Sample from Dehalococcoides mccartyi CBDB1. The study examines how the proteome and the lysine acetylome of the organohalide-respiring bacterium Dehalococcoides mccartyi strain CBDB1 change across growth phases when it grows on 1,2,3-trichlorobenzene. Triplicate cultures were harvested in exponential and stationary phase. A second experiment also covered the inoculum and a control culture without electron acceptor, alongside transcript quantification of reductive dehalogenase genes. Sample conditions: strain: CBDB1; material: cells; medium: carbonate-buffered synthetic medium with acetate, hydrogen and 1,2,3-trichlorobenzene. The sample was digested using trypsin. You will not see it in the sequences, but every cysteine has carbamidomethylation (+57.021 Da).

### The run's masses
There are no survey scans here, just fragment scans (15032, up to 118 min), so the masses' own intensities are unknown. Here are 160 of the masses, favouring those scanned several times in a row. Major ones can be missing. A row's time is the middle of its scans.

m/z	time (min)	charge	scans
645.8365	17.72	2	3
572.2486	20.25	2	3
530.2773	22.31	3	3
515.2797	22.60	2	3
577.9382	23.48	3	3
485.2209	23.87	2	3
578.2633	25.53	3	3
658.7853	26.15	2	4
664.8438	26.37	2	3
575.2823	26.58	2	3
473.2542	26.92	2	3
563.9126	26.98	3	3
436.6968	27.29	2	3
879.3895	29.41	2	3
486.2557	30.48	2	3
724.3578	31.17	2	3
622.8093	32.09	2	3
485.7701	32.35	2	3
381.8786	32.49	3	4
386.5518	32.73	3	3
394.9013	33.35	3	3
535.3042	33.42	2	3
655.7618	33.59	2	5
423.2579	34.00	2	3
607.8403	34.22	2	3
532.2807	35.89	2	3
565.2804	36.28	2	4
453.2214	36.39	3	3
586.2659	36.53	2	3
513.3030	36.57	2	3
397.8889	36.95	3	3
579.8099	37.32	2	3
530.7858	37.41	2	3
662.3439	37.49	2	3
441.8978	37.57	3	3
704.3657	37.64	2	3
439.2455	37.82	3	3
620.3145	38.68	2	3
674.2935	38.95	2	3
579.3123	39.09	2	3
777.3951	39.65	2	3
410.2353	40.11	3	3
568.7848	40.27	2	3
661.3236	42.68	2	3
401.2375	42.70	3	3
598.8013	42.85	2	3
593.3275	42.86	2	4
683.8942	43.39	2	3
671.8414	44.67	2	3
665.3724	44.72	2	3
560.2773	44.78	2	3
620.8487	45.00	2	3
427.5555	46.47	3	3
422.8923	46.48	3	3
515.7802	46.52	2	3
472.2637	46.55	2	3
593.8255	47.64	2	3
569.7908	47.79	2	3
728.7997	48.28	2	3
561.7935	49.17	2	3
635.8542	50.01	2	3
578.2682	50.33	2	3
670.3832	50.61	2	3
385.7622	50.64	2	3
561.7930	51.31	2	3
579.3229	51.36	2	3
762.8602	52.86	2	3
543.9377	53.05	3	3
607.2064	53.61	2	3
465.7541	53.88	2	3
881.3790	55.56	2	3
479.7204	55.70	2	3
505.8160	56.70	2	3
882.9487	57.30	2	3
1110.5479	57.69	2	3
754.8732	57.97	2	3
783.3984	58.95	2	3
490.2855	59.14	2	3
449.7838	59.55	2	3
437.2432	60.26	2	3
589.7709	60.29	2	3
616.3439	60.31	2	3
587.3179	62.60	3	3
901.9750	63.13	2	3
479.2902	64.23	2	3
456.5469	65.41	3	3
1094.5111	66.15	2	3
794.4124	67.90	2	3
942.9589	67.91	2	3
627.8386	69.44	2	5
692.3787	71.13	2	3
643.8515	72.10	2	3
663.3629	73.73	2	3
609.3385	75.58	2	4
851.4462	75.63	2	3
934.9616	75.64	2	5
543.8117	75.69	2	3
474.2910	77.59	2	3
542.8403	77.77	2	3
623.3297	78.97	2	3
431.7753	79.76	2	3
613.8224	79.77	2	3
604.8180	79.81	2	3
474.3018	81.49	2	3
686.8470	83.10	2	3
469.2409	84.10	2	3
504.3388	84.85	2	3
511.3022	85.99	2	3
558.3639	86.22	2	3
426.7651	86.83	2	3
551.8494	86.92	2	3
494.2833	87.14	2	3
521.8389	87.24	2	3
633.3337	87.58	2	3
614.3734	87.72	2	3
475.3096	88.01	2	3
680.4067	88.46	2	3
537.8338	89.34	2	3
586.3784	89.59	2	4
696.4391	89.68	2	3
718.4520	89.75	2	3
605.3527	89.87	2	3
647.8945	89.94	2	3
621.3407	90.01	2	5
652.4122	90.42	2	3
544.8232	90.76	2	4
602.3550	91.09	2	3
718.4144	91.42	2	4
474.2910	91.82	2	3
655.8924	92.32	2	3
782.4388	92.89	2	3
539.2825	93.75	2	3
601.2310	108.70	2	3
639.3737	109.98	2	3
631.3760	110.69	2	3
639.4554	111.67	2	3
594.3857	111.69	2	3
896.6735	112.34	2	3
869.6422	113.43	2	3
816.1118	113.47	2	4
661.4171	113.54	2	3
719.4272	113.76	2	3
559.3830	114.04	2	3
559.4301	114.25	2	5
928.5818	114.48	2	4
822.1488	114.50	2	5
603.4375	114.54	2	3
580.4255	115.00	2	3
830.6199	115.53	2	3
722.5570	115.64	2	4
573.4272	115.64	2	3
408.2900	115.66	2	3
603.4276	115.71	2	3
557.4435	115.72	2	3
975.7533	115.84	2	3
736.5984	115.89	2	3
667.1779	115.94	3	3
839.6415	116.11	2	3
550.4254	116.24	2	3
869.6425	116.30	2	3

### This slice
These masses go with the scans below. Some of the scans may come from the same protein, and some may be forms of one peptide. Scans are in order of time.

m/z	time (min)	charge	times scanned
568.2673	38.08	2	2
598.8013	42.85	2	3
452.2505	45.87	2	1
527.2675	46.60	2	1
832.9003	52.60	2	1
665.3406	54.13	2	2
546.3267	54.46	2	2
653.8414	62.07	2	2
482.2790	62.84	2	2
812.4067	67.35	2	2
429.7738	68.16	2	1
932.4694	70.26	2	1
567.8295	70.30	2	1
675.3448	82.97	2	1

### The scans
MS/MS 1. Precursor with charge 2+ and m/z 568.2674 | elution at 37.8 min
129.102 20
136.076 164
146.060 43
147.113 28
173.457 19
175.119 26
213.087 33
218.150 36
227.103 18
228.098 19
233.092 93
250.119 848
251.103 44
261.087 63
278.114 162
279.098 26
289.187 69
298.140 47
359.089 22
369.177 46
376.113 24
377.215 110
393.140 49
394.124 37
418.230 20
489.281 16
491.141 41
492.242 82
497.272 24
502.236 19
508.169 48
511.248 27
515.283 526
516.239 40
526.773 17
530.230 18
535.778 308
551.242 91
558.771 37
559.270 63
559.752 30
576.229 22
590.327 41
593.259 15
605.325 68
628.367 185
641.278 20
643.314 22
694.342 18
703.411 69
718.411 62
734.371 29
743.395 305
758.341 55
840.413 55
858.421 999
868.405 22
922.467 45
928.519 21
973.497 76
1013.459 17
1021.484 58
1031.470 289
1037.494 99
Sequence: NYDDLPEAAK
Conf.: almost certain
Protein: Adenylosuccinate synthetase (purA, Q3ZXV0)
Ions assigned:
147.11,y1
218.15,y2
289.19,y3
418.23,y4
515.28,y5
628.37,y6
743.40,y7
858.42,y8
1021.48,y9
511.25,y9^2
278.11,b2
393.14,b3
508.17,b4
129.10,y1-18
497.27,y5-18
840.41,y8-18
502.24,y9-18^2
261.09,b2-17
376.11,b3-17
491.14,b4-17
250.12,a2
559.75,p-17^2
227.10,int. PE
251.10,int. YD-28
279.10,int. YD
298.14,int. PEA
369.18,int. PEAA
394.12,int. YDD
136.08,immonium Y

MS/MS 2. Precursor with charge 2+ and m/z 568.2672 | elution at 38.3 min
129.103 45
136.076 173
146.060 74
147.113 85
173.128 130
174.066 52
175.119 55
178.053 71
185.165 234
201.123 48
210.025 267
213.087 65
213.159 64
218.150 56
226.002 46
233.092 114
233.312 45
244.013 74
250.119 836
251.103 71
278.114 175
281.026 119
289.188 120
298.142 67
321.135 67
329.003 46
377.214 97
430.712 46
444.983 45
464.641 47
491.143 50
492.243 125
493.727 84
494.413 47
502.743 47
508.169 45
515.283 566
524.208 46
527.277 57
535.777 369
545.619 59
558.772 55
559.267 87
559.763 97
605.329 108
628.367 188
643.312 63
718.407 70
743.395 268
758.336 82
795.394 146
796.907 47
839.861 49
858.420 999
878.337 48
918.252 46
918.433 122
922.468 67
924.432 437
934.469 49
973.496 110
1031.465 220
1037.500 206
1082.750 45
The same precursor as scan 1. Recurring here: scan 1's b4, y1, y2, y3, y5, y6, y7 and y8.
Sequence: NYDDLPEAAK
Conf.: almost certain
Protein: Adenylosuccinate synthetase (purA, Q3ZXV0)
Ions assigned:
147.11,y1
218.15,y2
289.19,y3
515.28,y5
628.37,y6
743.40,y7
858.42,y8
278.11,b2
508.17,b4
129.10,y1-18
201.12,y2-17
491.14,b4-17
250.12,a2
559.27,p-18^2
298.14,int. PEA
136.08,immonium Y

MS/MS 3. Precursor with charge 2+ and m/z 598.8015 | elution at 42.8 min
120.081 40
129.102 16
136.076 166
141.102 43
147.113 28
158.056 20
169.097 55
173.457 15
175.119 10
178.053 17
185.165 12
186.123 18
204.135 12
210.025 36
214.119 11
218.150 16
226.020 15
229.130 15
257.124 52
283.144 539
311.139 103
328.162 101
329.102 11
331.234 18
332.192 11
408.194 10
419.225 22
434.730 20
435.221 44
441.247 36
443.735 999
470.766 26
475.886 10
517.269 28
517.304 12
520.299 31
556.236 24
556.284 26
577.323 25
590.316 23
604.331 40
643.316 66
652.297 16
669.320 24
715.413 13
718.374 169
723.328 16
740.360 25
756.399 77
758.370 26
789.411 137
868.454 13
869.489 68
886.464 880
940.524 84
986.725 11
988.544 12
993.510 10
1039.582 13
Sequence: YFPANSGELAK
Conf.: almost certain
Protein: Adenylosuccinate synthetase (purA, Q3ZXV0)
Ions assigned:
147.11,y1
218.15,y2
331.23,y3
517.30,y5
604.33,y6
718.37,y7
789.41,y8
886.46,y9
443.74,y9^2
517.27,y10^2
311.14,b2
408.19,b3
129.10,y1-18
868.45,y9-18
434.73,y9-18^2
435.22,y9-17^2
283.14,a2
141.10,int. PA-28
169.10,int. PA
556.24,int. PANSGE
120.08,immonium F
136.08,immonium Y

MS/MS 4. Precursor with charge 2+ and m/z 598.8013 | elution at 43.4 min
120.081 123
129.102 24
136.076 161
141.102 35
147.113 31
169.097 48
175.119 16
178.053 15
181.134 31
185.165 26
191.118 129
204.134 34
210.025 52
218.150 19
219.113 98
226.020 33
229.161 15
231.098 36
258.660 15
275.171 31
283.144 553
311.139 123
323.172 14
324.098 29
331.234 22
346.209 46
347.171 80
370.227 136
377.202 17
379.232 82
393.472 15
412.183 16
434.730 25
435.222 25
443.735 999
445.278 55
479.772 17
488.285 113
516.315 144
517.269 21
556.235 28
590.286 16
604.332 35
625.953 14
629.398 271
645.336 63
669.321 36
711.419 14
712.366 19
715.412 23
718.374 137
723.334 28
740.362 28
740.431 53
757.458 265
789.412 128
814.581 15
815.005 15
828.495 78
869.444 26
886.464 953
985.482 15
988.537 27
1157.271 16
The same precursor as scan 3. The peaks in common include scan 3's y2, y3, y6, y7, y8, y9, y9^2 and y10^2.
Sequence: YFPANSGELAK
Conf.: almost certain
Protein: Adenylosuccinate synthetase (purA, Q3ZXV0)
Ions assigned:
147.11,y1
218.15,y2
331.23,y3
604.33,y6
718.37,y7
789.41,y8
886.46,y9
443.74,y9^2
517.27,y10^2
311.14,b2
129.10,y1-18
869.44,y9-17
434.73,y9-18^2
435.22,y9-17^2
283.14,a2
590.29,p-17^2
141.10,int. PA-28
169.10,int. PA
556.24,int. PANSGE
120.08,immonium F
136.08,immonium Y

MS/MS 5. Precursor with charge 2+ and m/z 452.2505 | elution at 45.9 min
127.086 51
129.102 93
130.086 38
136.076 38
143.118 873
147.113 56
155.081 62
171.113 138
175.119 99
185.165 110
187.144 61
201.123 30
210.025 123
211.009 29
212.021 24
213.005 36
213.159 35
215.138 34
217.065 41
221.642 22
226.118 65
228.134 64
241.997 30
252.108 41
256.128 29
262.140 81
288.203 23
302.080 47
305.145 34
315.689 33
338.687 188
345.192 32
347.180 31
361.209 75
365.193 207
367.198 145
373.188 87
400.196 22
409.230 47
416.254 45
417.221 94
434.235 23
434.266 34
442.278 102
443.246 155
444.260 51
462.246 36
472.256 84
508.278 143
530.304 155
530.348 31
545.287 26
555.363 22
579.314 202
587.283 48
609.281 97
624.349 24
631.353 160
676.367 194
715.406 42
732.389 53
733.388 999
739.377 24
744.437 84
Sequence: GIGPAFVDK
Conf.: almost certain
Protein: Adenylosuccinate synthetase (purA, Q3ZXV0)
Ions assigned:
147.11,y1
262.14,y2
361.21,y3
508.28,y4
579.31,y5
676.37,y6
338.69,y6^2
733.39,y7
367.20,y7^2
171.11,b2
228.13,b3
129.10,y1-18
130.09,y1-17
624.35,b7-18
739.38,b8-18
143.12,a2
443.25,p-18^2
127.09,int. GP-28
155.08,int. GP
226.12,int. GPA
373.19,int. GPAF

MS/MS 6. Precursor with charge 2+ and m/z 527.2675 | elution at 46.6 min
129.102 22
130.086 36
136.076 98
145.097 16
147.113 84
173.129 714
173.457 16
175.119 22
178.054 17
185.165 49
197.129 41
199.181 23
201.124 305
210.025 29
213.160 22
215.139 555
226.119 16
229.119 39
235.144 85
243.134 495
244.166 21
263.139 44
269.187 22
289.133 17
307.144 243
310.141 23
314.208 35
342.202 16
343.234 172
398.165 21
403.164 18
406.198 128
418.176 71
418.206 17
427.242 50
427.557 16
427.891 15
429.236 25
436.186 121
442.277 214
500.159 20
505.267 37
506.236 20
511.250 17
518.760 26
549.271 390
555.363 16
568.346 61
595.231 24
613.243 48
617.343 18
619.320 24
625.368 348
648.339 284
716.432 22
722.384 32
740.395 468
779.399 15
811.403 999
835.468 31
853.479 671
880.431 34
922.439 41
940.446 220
Sequence: LEYVLECK
Conf.: almost certain
Protein: Adenylosuccinate synthetase (purA, Q3ZXV0)
Ions assigned:
147.11,y1
307.14,y2
436.19,y3
549.27,y4
648.34,y5
811.40,y6
940.45,y7
243.13,b2
406.20,b3
505.27,b4
129.10,y1-18
130.09,y1-17
289.13,y2-18
418.18,y3-18
922.44,y7-18
215.14,a2
518.76,p-17^2
185.17,int. VL-28
213.16,int. VL
235.14,int. YV-28
263.14,int. YV
342.20,int. VLE
403.16,int. LEC
136.08,immonium Y

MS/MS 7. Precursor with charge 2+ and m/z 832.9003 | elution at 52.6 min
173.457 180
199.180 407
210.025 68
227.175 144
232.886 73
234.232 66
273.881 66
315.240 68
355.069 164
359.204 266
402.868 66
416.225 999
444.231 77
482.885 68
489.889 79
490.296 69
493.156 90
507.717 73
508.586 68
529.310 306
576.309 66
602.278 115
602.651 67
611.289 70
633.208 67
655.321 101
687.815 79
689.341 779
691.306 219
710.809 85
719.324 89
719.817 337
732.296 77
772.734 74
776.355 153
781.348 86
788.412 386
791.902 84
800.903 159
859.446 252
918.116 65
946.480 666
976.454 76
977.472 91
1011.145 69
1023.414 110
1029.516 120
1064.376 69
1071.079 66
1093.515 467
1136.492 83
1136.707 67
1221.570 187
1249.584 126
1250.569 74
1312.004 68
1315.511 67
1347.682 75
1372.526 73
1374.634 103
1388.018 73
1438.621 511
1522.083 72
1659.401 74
Sequence: LIGCQM[Oxidation]SAVCIGPSR
Conf.: almost certain
Protein: Adenylosuccinate synthetase (purA, Q3ZXV0)
Ions assigned:
359.20,y3
416.23,y4
529.31,y5
689.34,y6
788.41,y7
859.45,y8
946.48,y9
1093.52,y10
1221.57,y11
611.29,y11^2
691.31,y12^2
1438.62,y13
719.82,y13^2
776.36,y14^2
227.18,b2
444.23,b4
719.32,b6
976.45,b9
1136.49,b10
1249.58,b11
1029.52,y10-64
602.28,y11-18^2
1374.63,y13-64
687.82,y13-64^2
710.81,y13-18^2
655.32,b6-64
199.18,a2
800.90,p-64^2
493.16,int. GCQM[Oxidation]

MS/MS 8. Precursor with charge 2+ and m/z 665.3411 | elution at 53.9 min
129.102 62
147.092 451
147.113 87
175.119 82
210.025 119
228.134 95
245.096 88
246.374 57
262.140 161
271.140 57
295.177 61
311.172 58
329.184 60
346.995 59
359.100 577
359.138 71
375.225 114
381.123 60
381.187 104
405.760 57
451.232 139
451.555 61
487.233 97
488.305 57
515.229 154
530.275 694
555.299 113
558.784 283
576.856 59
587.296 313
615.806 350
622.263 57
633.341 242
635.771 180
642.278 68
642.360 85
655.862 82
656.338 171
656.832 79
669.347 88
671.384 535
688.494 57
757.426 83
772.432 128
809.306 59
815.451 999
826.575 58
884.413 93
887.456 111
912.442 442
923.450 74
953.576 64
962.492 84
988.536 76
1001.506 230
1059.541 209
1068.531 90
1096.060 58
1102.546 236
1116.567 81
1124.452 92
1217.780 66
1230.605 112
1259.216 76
Sequence: VGGGPM[Oxidation]PTELLDK
Conf.: almost certain
Protein: Adenylosuccinate synthetase (purA, Q3ZXV0)
Ions assigned:
147.11,y1
262.14,y2
375.23,y3
488.31,y4
815.45,y7
962.49,y8
1059.54,y9
530.28,y9^2
1116.57,y10
558.78,y10^2
587.30,y11^2
1230.61,y12
615.81,y12^2
271.14,b4
515.23,b6
1068.53,b11
555.30,y11-64^2
451.23,b6-64
129.10,a2
487.23,a6
633.34,p-64^2
656.34,p-18^2
656.83,p-17^2
245.10,int. PM[Oxidation]
359.14,int. GGPM[Oxidation]
669.35,int. PTELLD

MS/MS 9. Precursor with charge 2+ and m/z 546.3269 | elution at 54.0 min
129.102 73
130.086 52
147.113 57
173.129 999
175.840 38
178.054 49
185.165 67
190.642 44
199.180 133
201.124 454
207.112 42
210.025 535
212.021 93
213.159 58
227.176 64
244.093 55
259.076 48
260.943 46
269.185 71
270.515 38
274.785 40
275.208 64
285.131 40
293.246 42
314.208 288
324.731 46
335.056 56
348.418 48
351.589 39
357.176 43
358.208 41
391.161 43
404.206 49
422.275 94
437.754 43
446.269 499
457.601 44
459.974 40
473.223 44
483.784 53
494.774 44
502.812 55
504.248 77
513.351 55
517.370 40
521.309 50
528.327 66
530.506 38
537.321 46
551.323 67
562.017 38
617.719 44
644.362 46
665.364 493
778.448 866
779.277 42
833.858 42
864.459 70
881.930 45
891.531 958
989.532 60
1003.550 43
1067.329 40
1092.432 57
Sequence: SLIINEFKK
Conf.: almost certain
Protein: Small ribosomal subunit protein uS15 (rpsO, Q3ZXV7)
Ions assigned:
147.11,y1
275.21,y2
422.28,y3
551.32,y4
665.36,y5
778.45,y6
891.53,y7
446.27,y7^2
502.81,y8^2
201.12,b2
314.21,b3
129.10,y1-18
130.09,y1-17
437.75,y7-17^2
173.13,a2
537.32,p-18^2
199.18,int. LI-28
227.18,int. LI
244.09,int. NE
357.18,int. INE
391.16,int. NEF
504.25,int. INEF

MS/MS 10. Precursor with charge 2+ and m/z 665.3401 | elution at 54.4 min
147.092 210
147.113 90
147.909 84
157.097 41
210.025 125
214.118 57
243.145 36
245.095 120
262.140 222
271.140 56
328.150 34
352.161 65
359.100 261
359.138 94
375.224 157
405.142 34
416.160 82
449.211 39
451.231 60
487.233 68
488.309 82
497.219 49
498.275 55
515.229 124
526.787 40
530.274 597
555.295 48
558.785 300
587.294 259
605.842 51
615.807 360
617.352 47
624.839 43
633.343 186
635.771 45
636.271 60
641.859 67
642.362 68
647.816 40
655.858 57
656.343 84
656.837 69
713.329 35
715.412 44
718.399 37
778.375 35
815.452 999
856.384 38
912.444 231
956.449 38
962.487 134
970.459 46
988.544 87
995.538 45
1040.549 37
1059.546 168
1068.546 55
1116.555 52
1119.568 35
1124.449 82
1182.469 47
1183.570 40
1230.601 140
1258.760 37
The same precursor as scan 8. Shared peaks include scan 8's y8, y9, y9^2, y10, y10^2, y11^2, y12 and y12^2.
Sequence: VGGGPM[Oxidation]PTELLDK
Conf.: almost certain
Protein: Adenylosuccinate synthetase (purA, Q3ZXV0)
Ions assigned:
147.11,y1
262.14,y2
375.22,y3
488.31,y4
617.35,y5
718.40,y6
815.45,y7
962.49,y8
1059.55,y9
530.27,y9^2
1116.56,y10
558.79,y10^2
587.29,y11^2
1230.60,y12
615.81,y12^2
157.10,b2
214.12,b3
271.14,b4
515.23,b6
713.33,b8
1068.55,b11
1183.57,b12
995.54,y9-64
498.28,y9-64^2
526.79,y10-64^2
555.30,y11-64^2
451.23,b6-64
497.22,b6-18
778.38,b9-64
1119.57,b12-64
243.15,a4
487.23,a6
1040.55,a11
633.34,p-64^2
245.10,int. PM[Oxidation]
328.15,int. PTE
359.14,int. GGPM[Oxidation]

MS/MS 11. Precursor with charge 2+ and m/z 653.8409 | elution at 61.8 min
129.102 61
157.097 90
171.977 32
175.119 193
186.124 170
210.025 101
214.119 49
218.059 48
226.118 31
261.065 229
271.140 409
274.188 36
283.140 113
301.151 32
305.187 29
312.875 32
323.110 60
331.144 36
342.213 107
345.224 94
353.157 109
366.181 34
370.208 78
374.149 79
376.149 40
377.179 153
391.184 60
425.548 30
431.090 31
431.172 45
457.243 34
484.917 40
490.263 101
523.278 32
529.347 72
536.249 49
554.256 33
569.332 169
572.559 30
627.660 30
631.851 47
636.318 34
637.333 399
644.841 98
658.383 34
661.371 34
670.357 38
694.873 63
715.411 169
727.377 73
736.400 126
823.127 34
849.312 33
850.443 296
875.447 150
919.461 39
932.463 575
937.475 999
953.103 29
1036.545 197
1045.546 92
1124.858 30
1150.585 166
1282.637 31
Sequence: GVNVSNVFISDR
Conf.: almost certain
Protein: Adenylosuccinate synthetase (purA, Q3ZXV0)
Ions assigned:
175.12,y1
377.18,y3
490.26,y4
637.33,y5
736.40,y6
850.44,y7
937.48,y8
1036.55,y9
1150.59,y10
157.10,b2
271.14,b3
370.21,b4
457.24,b5
670.36,b7
919.46,y8-18
554.26,b6-17
129.10,a2
342.21,a4
644.84,p-18^2
186.12,int. VN-28
214.12,int. VN
283.14,int. NVS-18
301.15,int. NVS

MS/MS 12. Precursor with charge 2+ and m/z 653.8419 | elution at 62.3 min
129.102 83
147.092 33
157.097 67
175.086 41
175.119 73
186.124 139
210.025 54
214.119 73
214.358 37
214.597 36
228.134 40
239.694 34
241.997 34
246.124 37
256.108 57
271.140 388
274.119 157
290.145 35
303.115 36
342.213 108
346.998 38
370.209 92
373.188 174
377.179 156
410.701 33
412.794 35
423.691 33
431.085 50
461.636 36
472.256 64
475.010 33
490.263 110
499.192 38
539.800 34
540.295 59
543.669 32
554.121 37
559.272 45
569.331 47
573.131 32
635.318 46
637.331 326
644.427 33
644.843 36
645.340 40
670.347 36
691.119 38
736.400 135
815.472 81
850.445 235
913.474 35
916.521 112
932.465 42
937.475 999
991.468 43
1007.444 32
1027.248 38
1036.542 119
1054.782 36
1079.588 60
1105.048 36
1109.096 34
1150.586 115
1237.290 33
The same precursor as scan 11. Shared peaks include scan 11's y3, y4, y5, y6, y7, y8, y9 and y10.
Sequence: GVNVSNVFISDR
Conf.: almost certain
Protein: Adenylosuccinate synthetase (purA, Q3ZXV0)
Ions assigned:
175.12,y1
290.15,y2
377.18,y3
490.26,y4
637.33,y5
736.40,y6
850.45,y7
937.48,y8
1036.54,y9
1150.59,y10
157.10,b2
271.14,b3
370.21,b4
670.35,b7
472.26,y4-18
913.47,b9-17
129.10,a2
342.21,a4
186.12,int. VN-28
214.12,int. VN

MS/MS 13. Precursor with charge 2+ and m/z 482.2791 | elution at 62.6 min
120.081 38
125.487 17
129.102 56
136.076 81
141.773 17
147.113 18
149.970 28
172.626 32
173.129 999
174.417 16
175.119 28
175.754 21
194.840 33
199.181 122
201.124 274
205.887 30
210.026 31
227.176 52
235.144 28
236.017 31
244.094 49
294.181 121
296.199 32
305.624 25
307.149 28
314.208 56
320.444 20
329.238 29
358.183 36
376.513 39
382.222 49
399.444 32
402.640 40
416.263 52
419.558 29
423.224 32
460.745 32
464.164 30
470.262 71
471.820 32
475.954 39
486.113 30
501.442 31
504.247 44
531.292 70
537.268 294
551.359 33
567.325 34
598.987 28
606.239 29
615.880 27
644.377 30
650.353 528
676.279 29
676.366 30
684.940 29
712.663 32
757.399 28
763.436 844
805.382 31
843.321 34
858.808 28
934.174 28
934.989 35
Against scan 9, this peptide measures about 128.10 Da lighter. Shared peaks include scan 9's b2, b3 and y1. Moved by the same mass: that scan's y3 to 294.18 (y2 here), y4 to 423.22 (y3 here), y5 to 537.27 (y4 here), y6 to 650.35 (y5 here), y7 to 763.44 (y6 here).
Sequence: SLIINEFK
Conf.: almost certain
Protein: Small ribosomal subunit protein uS15 (rpsO, Q3ZXV7)
Ions assigned:
147.11,y1
294.18,y2
423.22,y3
537.27,y4
650.35,y5
763.44,y6
382.22,y6^2
201.12,b2
314.21,b3
129.10,y1-18
296.20,b3-18
173.13,a2
199.18,int. LI-28
227.18,int. LI
244.09,int. NE
470.26,int. IINE
504.25,int. INEF
120.08,immonium F

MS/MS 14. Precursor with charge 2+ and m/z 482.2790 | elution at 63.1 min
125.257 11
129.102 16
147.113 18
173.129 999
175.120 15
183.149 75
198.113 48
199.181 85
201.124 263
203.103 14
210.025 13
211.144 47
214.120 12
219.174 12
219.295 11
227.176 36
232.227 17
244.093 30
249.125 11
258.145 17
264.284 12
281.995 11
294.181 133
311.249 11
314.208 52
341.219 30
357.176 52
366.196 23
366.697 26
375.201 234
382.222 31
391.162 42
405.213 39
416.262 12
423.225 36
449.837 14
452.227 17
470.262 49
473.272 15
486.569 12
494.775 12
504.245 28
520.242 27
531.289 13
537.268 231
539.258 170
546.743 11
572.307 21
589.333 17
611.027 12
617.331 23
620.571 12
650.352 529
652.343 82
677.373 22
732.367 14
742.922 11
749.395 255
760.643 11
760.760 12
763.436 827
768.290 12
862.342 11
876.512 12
Same precursor as scan 13. Recurring here: that scan's b3, y1, y2, y3, y4, y5, y6 and y6^2.
Sequence: SLIINEFK
Conf.: almost certain
Protein: Small ribosomal subunit protein uS15 (rpsO, Q3ZXV7)
Ions assigned:
147.11,y1
294.18,y2
423.23,y3
537.27,y4
650.35,y5
763.44,y6
382.22,y6^2
876.51,y7
201.12,b2
314.21,b3
129.10,y1-18
405.21,y3-18
520.24,y4-17
173.13,a2
473.27,p-18^2
199.18,int. LI-28
227.18,int. LI
244.09,int. NE
341.22,int. IIN
357.18,int. INE
391.16,int. NEF
470.26,int. IINE
504.25,int. INEF

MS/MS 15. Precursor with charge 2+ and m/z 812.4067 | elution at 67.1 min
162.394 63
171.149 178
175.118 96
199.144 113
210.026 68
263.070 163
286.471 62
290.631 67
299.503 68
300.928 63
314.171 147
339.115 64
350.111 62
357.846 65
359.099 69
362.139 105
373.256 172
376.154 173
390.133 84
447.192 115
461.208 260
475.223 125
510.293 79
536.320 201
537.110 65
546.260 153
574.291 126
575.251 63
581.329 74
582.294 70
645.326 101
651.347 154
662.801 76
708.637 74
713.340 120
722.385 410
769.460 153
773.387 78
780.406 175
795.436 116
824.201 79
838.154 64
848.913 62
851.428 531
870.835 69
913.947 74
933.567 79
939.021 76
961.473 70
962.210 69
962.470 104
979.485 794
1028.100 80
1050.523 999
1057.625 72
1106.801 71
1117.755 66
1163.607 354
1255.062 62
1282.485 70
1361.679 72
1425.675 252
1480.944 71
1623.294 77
Sequence: VVDM[Oxidation]LAQEADYVVR
Conf.: almost certain
Protein: Adenylosuccinate synthetase (purA, Q3ZXV0)
Ions assigned:
175.12,y1
373.26,y3
536.32,y4
651.35,y5
722.39,y6
851.43,y7
979.49,y8
1050.52,y9
1163.61,y10
1425.68,y12
713.34,y12^2
199.14,b2
314.17,b3
461.21,b4
574.29,b5
645.33,b6
773.39,b7
961.47,y8-18
1361.68,y12-64
510.29,b5-64
581.33,b6-64
171.15,a2
780.41,p-64^2
263.07,int. DM[Oxidation]
362.14,int. VDM[Oxidation]
376.15,int. DM[Oxidation]L
447.19,int. DM[Oxidation]LA
475.22,int. VDM[Oxidation]L

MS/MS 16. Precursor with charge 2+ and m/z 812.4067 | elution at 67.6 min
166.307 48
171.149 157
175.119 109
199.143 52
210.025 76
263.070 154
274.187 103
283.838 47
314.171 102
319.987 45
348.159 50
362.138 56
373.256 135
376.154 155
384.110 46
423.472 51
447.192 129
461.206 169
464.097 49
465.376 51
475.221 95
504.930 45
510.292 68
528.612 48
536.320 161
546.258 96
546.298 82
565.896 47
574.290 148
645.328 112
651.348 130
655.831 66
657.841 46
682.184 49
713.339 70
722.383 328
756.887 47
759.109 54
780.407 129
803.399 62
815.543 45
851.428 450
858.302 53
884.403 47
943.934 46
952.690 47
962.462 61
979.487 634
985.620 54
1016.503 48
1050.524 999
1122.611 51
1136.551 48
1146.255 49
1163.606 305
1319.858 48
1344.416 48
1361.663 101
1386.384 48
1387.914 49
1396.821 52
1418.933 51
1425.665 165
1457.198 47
The same precursor as scan 15. The peaks in common include that scan's y5, y6, y7, y8, y9, y10, y12 and y12^2.
Sequence: VVDM[Oxidation]LAQEADYVVR
Conf.: almost certain
Protein: Adenylosuccinate synthetase (purA, Q3ZXV0)
Ions assigned:
175.12,y1
274.19,y2
373.26,y3
536.32,y4
651.35,y5
722.38,y6
851.43,y7
979.49,y8
1050.52,y9
1163.61,y10
655.83,y11^2
1425.67,y12
713.34,y12^2
199.14,b2
314.17,b3
461.21,b4
574.29,b5
645.33,b6
962.46,y8-17
1361.66,y12-64
510.29,b5-64
171.15,a2
546.30,a5
780.41,p-64^2
803.40,p-18^2
263.07,int. DM[Oxidation]
362.14,int. VDM[Oxidation]
376.15,int. DM[Oxidation]L
447.19,int. DM[Oxidation]LA
475.22,int. VDM[Oxidation]L

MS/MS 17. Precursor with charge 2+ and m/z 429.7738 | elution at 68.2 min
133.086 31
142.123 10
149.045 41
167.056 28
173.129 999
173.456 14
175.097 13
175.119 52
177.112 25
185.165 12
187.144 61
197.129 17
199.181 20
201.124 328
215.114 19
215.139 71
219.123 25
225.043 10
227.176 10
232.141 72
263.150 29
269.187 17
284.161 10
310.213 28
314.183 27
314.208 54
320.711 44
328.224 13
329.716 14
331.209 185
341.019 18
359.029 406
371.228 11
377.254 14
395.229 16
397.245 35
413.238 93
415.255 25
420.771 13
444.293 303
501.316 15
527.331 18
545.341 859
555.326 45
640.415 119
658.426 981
Sequence: SLLTLVGR
Conf.: almost certain
Protein: Small ribosomal subunit protein uS15 (rpsO, Q3ZXV7)
Ions assigned:
175.12,y1
232.14,y2
331.21,y3
444.29,y4
545.34,y5
658.43,y6
329.72,y6^2
201.12,b2
314.21,b3
415.26,b4
215.11,y2-17
314.18,y3-17
527.33,y5-18
640.42,y6-18
320.71,y6-18^2
377.25,y7-18^2
397.25,b4-18
173.13,a2
420.77,p-18^2
187.14,int. LT-28
197.13,int. LT-18
199.18,int. LL-28
215.14,int. LT
227.18,int. LL
310.21,int. LLT-18
328.22,int. LLT
371.23,int. TLVG

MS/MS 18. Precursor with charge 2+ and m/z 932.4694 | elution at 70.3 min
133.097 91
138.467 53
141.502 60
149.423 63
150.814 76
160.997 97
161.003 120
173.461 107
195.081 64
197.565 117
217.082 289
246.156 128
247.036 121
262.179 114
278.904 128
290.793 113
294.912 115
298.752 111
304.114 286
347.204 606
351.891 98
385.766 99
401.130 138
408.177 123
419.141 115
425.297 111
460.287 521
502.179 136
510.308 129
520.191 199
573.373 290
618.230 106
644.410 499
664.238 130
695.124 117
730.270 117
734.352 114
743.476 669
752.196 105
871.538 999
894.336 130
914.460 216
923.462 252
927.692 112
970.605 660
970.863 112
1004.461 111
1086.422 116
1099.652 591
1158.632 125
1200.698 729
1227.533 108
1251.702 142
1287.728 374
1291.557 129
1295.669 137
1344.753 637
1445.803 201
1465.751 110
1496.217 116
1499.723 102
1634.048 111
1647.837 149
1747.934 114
Sequence: SESDTGSTEVQVALLTAR
Conf.: almost certain
Protein: Small ribosomal subunit protein uS15 (rpsO, Q3ZXV7)
Ions assigned:
246.16,y2
347.20,y3
460.29,y4
573.37,y5
644.41,y6
743.48,y7
871.54,y8
970.61,y9
1099.65,y10
1200.70,y11
1287.73,y12
1344.75,y13
1445.80,y14
1647.84,y16
217.08,b2
304.11,b3
419.14,b4
520.19,b5
664.24,b7
894.34,b9
1291.56,b13
401.13,b4-18
502.18,b5-18
1499.72,b15-18
923.46,p-18^2

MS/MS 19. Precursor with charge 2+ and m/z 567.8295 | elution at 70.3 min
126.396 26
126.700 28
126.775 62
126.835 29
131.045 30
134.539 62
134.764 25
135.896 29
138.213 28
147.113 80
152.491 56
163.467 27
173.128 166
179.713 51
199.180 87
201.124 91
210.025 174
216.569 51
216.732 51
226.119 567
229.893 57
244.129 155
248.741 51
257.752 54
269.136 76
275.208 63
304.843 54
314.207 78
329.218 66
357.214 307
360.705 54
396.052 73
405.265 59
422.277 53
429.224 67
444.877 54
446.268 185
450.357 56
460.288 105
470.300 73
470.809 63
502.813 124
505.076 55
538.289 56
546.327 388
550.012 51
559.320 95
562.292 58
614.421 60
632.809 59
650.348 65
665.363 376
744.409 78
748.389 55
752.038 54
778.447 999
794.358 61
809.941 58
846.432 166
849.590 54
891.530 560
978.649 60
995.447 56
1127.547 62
Compared with scan 9, this peptide measures about 43.01 Da heavier. Recurring here: scan 9's y1, y2, y3, y5, y6, y7, y7^2 and y8^2. Shifted by that mass: scan 9's b2 to 244.13, b3 to 357.21.
Sequence: [Carbamyl]-SLIINEFKK
Conf.: highly likely
Protein: Small ribosomal subunit protein uS15 (rpsO, Q3ZXV7)
Ions assigned:
147.11,y1
275.21,y2
422.28,y3
665.36,y5
778.45,y6
891.53,y7
446.27,y7^2
502.81,y8^2
131.05,b1
244.13,b2
357.21,b3
470.30,b4
226.12,b2-18
329.22,a3
559.32,p-17^2

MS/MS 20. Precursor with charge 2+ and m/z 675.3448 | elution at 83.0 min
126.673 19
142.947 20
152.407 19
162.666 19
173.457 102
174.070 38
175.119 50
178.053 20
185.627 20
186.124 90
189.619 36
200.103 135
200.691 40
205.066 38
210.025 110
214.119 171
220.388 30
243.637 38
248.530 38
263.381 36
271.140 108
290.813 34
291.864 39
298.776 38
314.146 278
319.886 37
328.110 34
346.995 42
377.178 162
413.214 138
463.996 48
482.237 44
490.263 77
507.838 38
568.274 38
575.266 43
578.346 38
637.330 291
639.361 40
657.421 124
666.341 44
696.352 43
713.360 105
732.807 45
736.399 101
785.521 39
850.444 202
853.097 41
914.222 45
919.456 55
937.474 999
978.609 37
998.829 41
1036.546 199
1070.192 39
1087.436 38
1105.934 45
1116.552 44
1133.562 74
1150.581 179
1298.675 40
Against scan 12, this peptide measures about 43.01 Da heavier. Shared peaks include scan 12's y3, y4, y5, y6, y7, y8, y9 and y10. Moved by the same mass: that scan's b2 to 200.10, b3 to 314.15, b4 to 413.21, b7 to 713.36.
Sequence: [Carbamyl]-GVNVSNVFISDR
Conf.: highly likely
Protein: Adenylosuccinate synthetase (purA, Q3ZXV0)
Ions assigned:
175.12,y1
377.18,y3
490.26,y4
637.33,y5
736.40,y6
850.44,y7
937.47,y8
1036.55,y9
1150.58,y10
200.10,b2
314.15,b3
413.21,b4
713.36,b7
919.46,y8-18
1133.56,y10-17
482.24,b5-18
666.34,p-18^2
186.12,int. VN-28
214.12,int. VN

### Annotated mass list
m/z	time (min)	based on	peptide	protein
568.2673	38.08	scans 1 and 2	NYDDLPEAAK	purA
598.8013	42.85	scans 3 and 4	YFPANSGELAK	purA
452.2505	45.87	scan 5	GIGPAFVDK	purA
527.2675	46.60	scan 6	LEYVLECK	purA
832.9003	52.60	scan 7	LIGCQM[Oxidation]SAVCIGPSR	purA
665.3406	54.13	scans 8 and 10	VGGGPM[Oxidation]PTELLDK	purA
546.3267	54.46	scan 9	SLIINEFKK	rpsO
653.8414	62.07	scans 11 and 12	GVNVSNVFISDR	purA
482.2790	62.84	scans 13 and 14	SLIINEFK	rpsO
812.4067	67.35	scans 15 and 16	VVDM[Oxidation]LAQEADYVVR	purA
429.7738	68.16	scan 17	SLLTLVGR	rpsO
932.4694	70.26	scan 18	SESDTGSTEVQVALLTAR	rpsO
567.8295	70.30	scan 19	[Carbamyl]-SLIINEFKK	rpsO
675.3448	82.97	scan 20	[Carbamyl]-GVNVSNVFISDR	purA

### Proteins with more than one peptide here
- Scans 1, 2, 3, 4, 5, 6, 7, 8, 10, 11, 12, 15, 16 and 20: 8 peptides of Adenylosuccinate synthetase (purA, Q3ZXV0). These scans cover residues 19-32, 90-101, 131-139, 160-167, 272-284, 355-365, 385-394 and 403-417 of its 423 residues.
- Scans 9, 13, 14, 17, 18 and 19: 4 peptides of Small ribosomal subunit protein uS15 (rpsO, Q3ZXV7). These scans cover residues 7-33 and 53-60 of its 87 residues.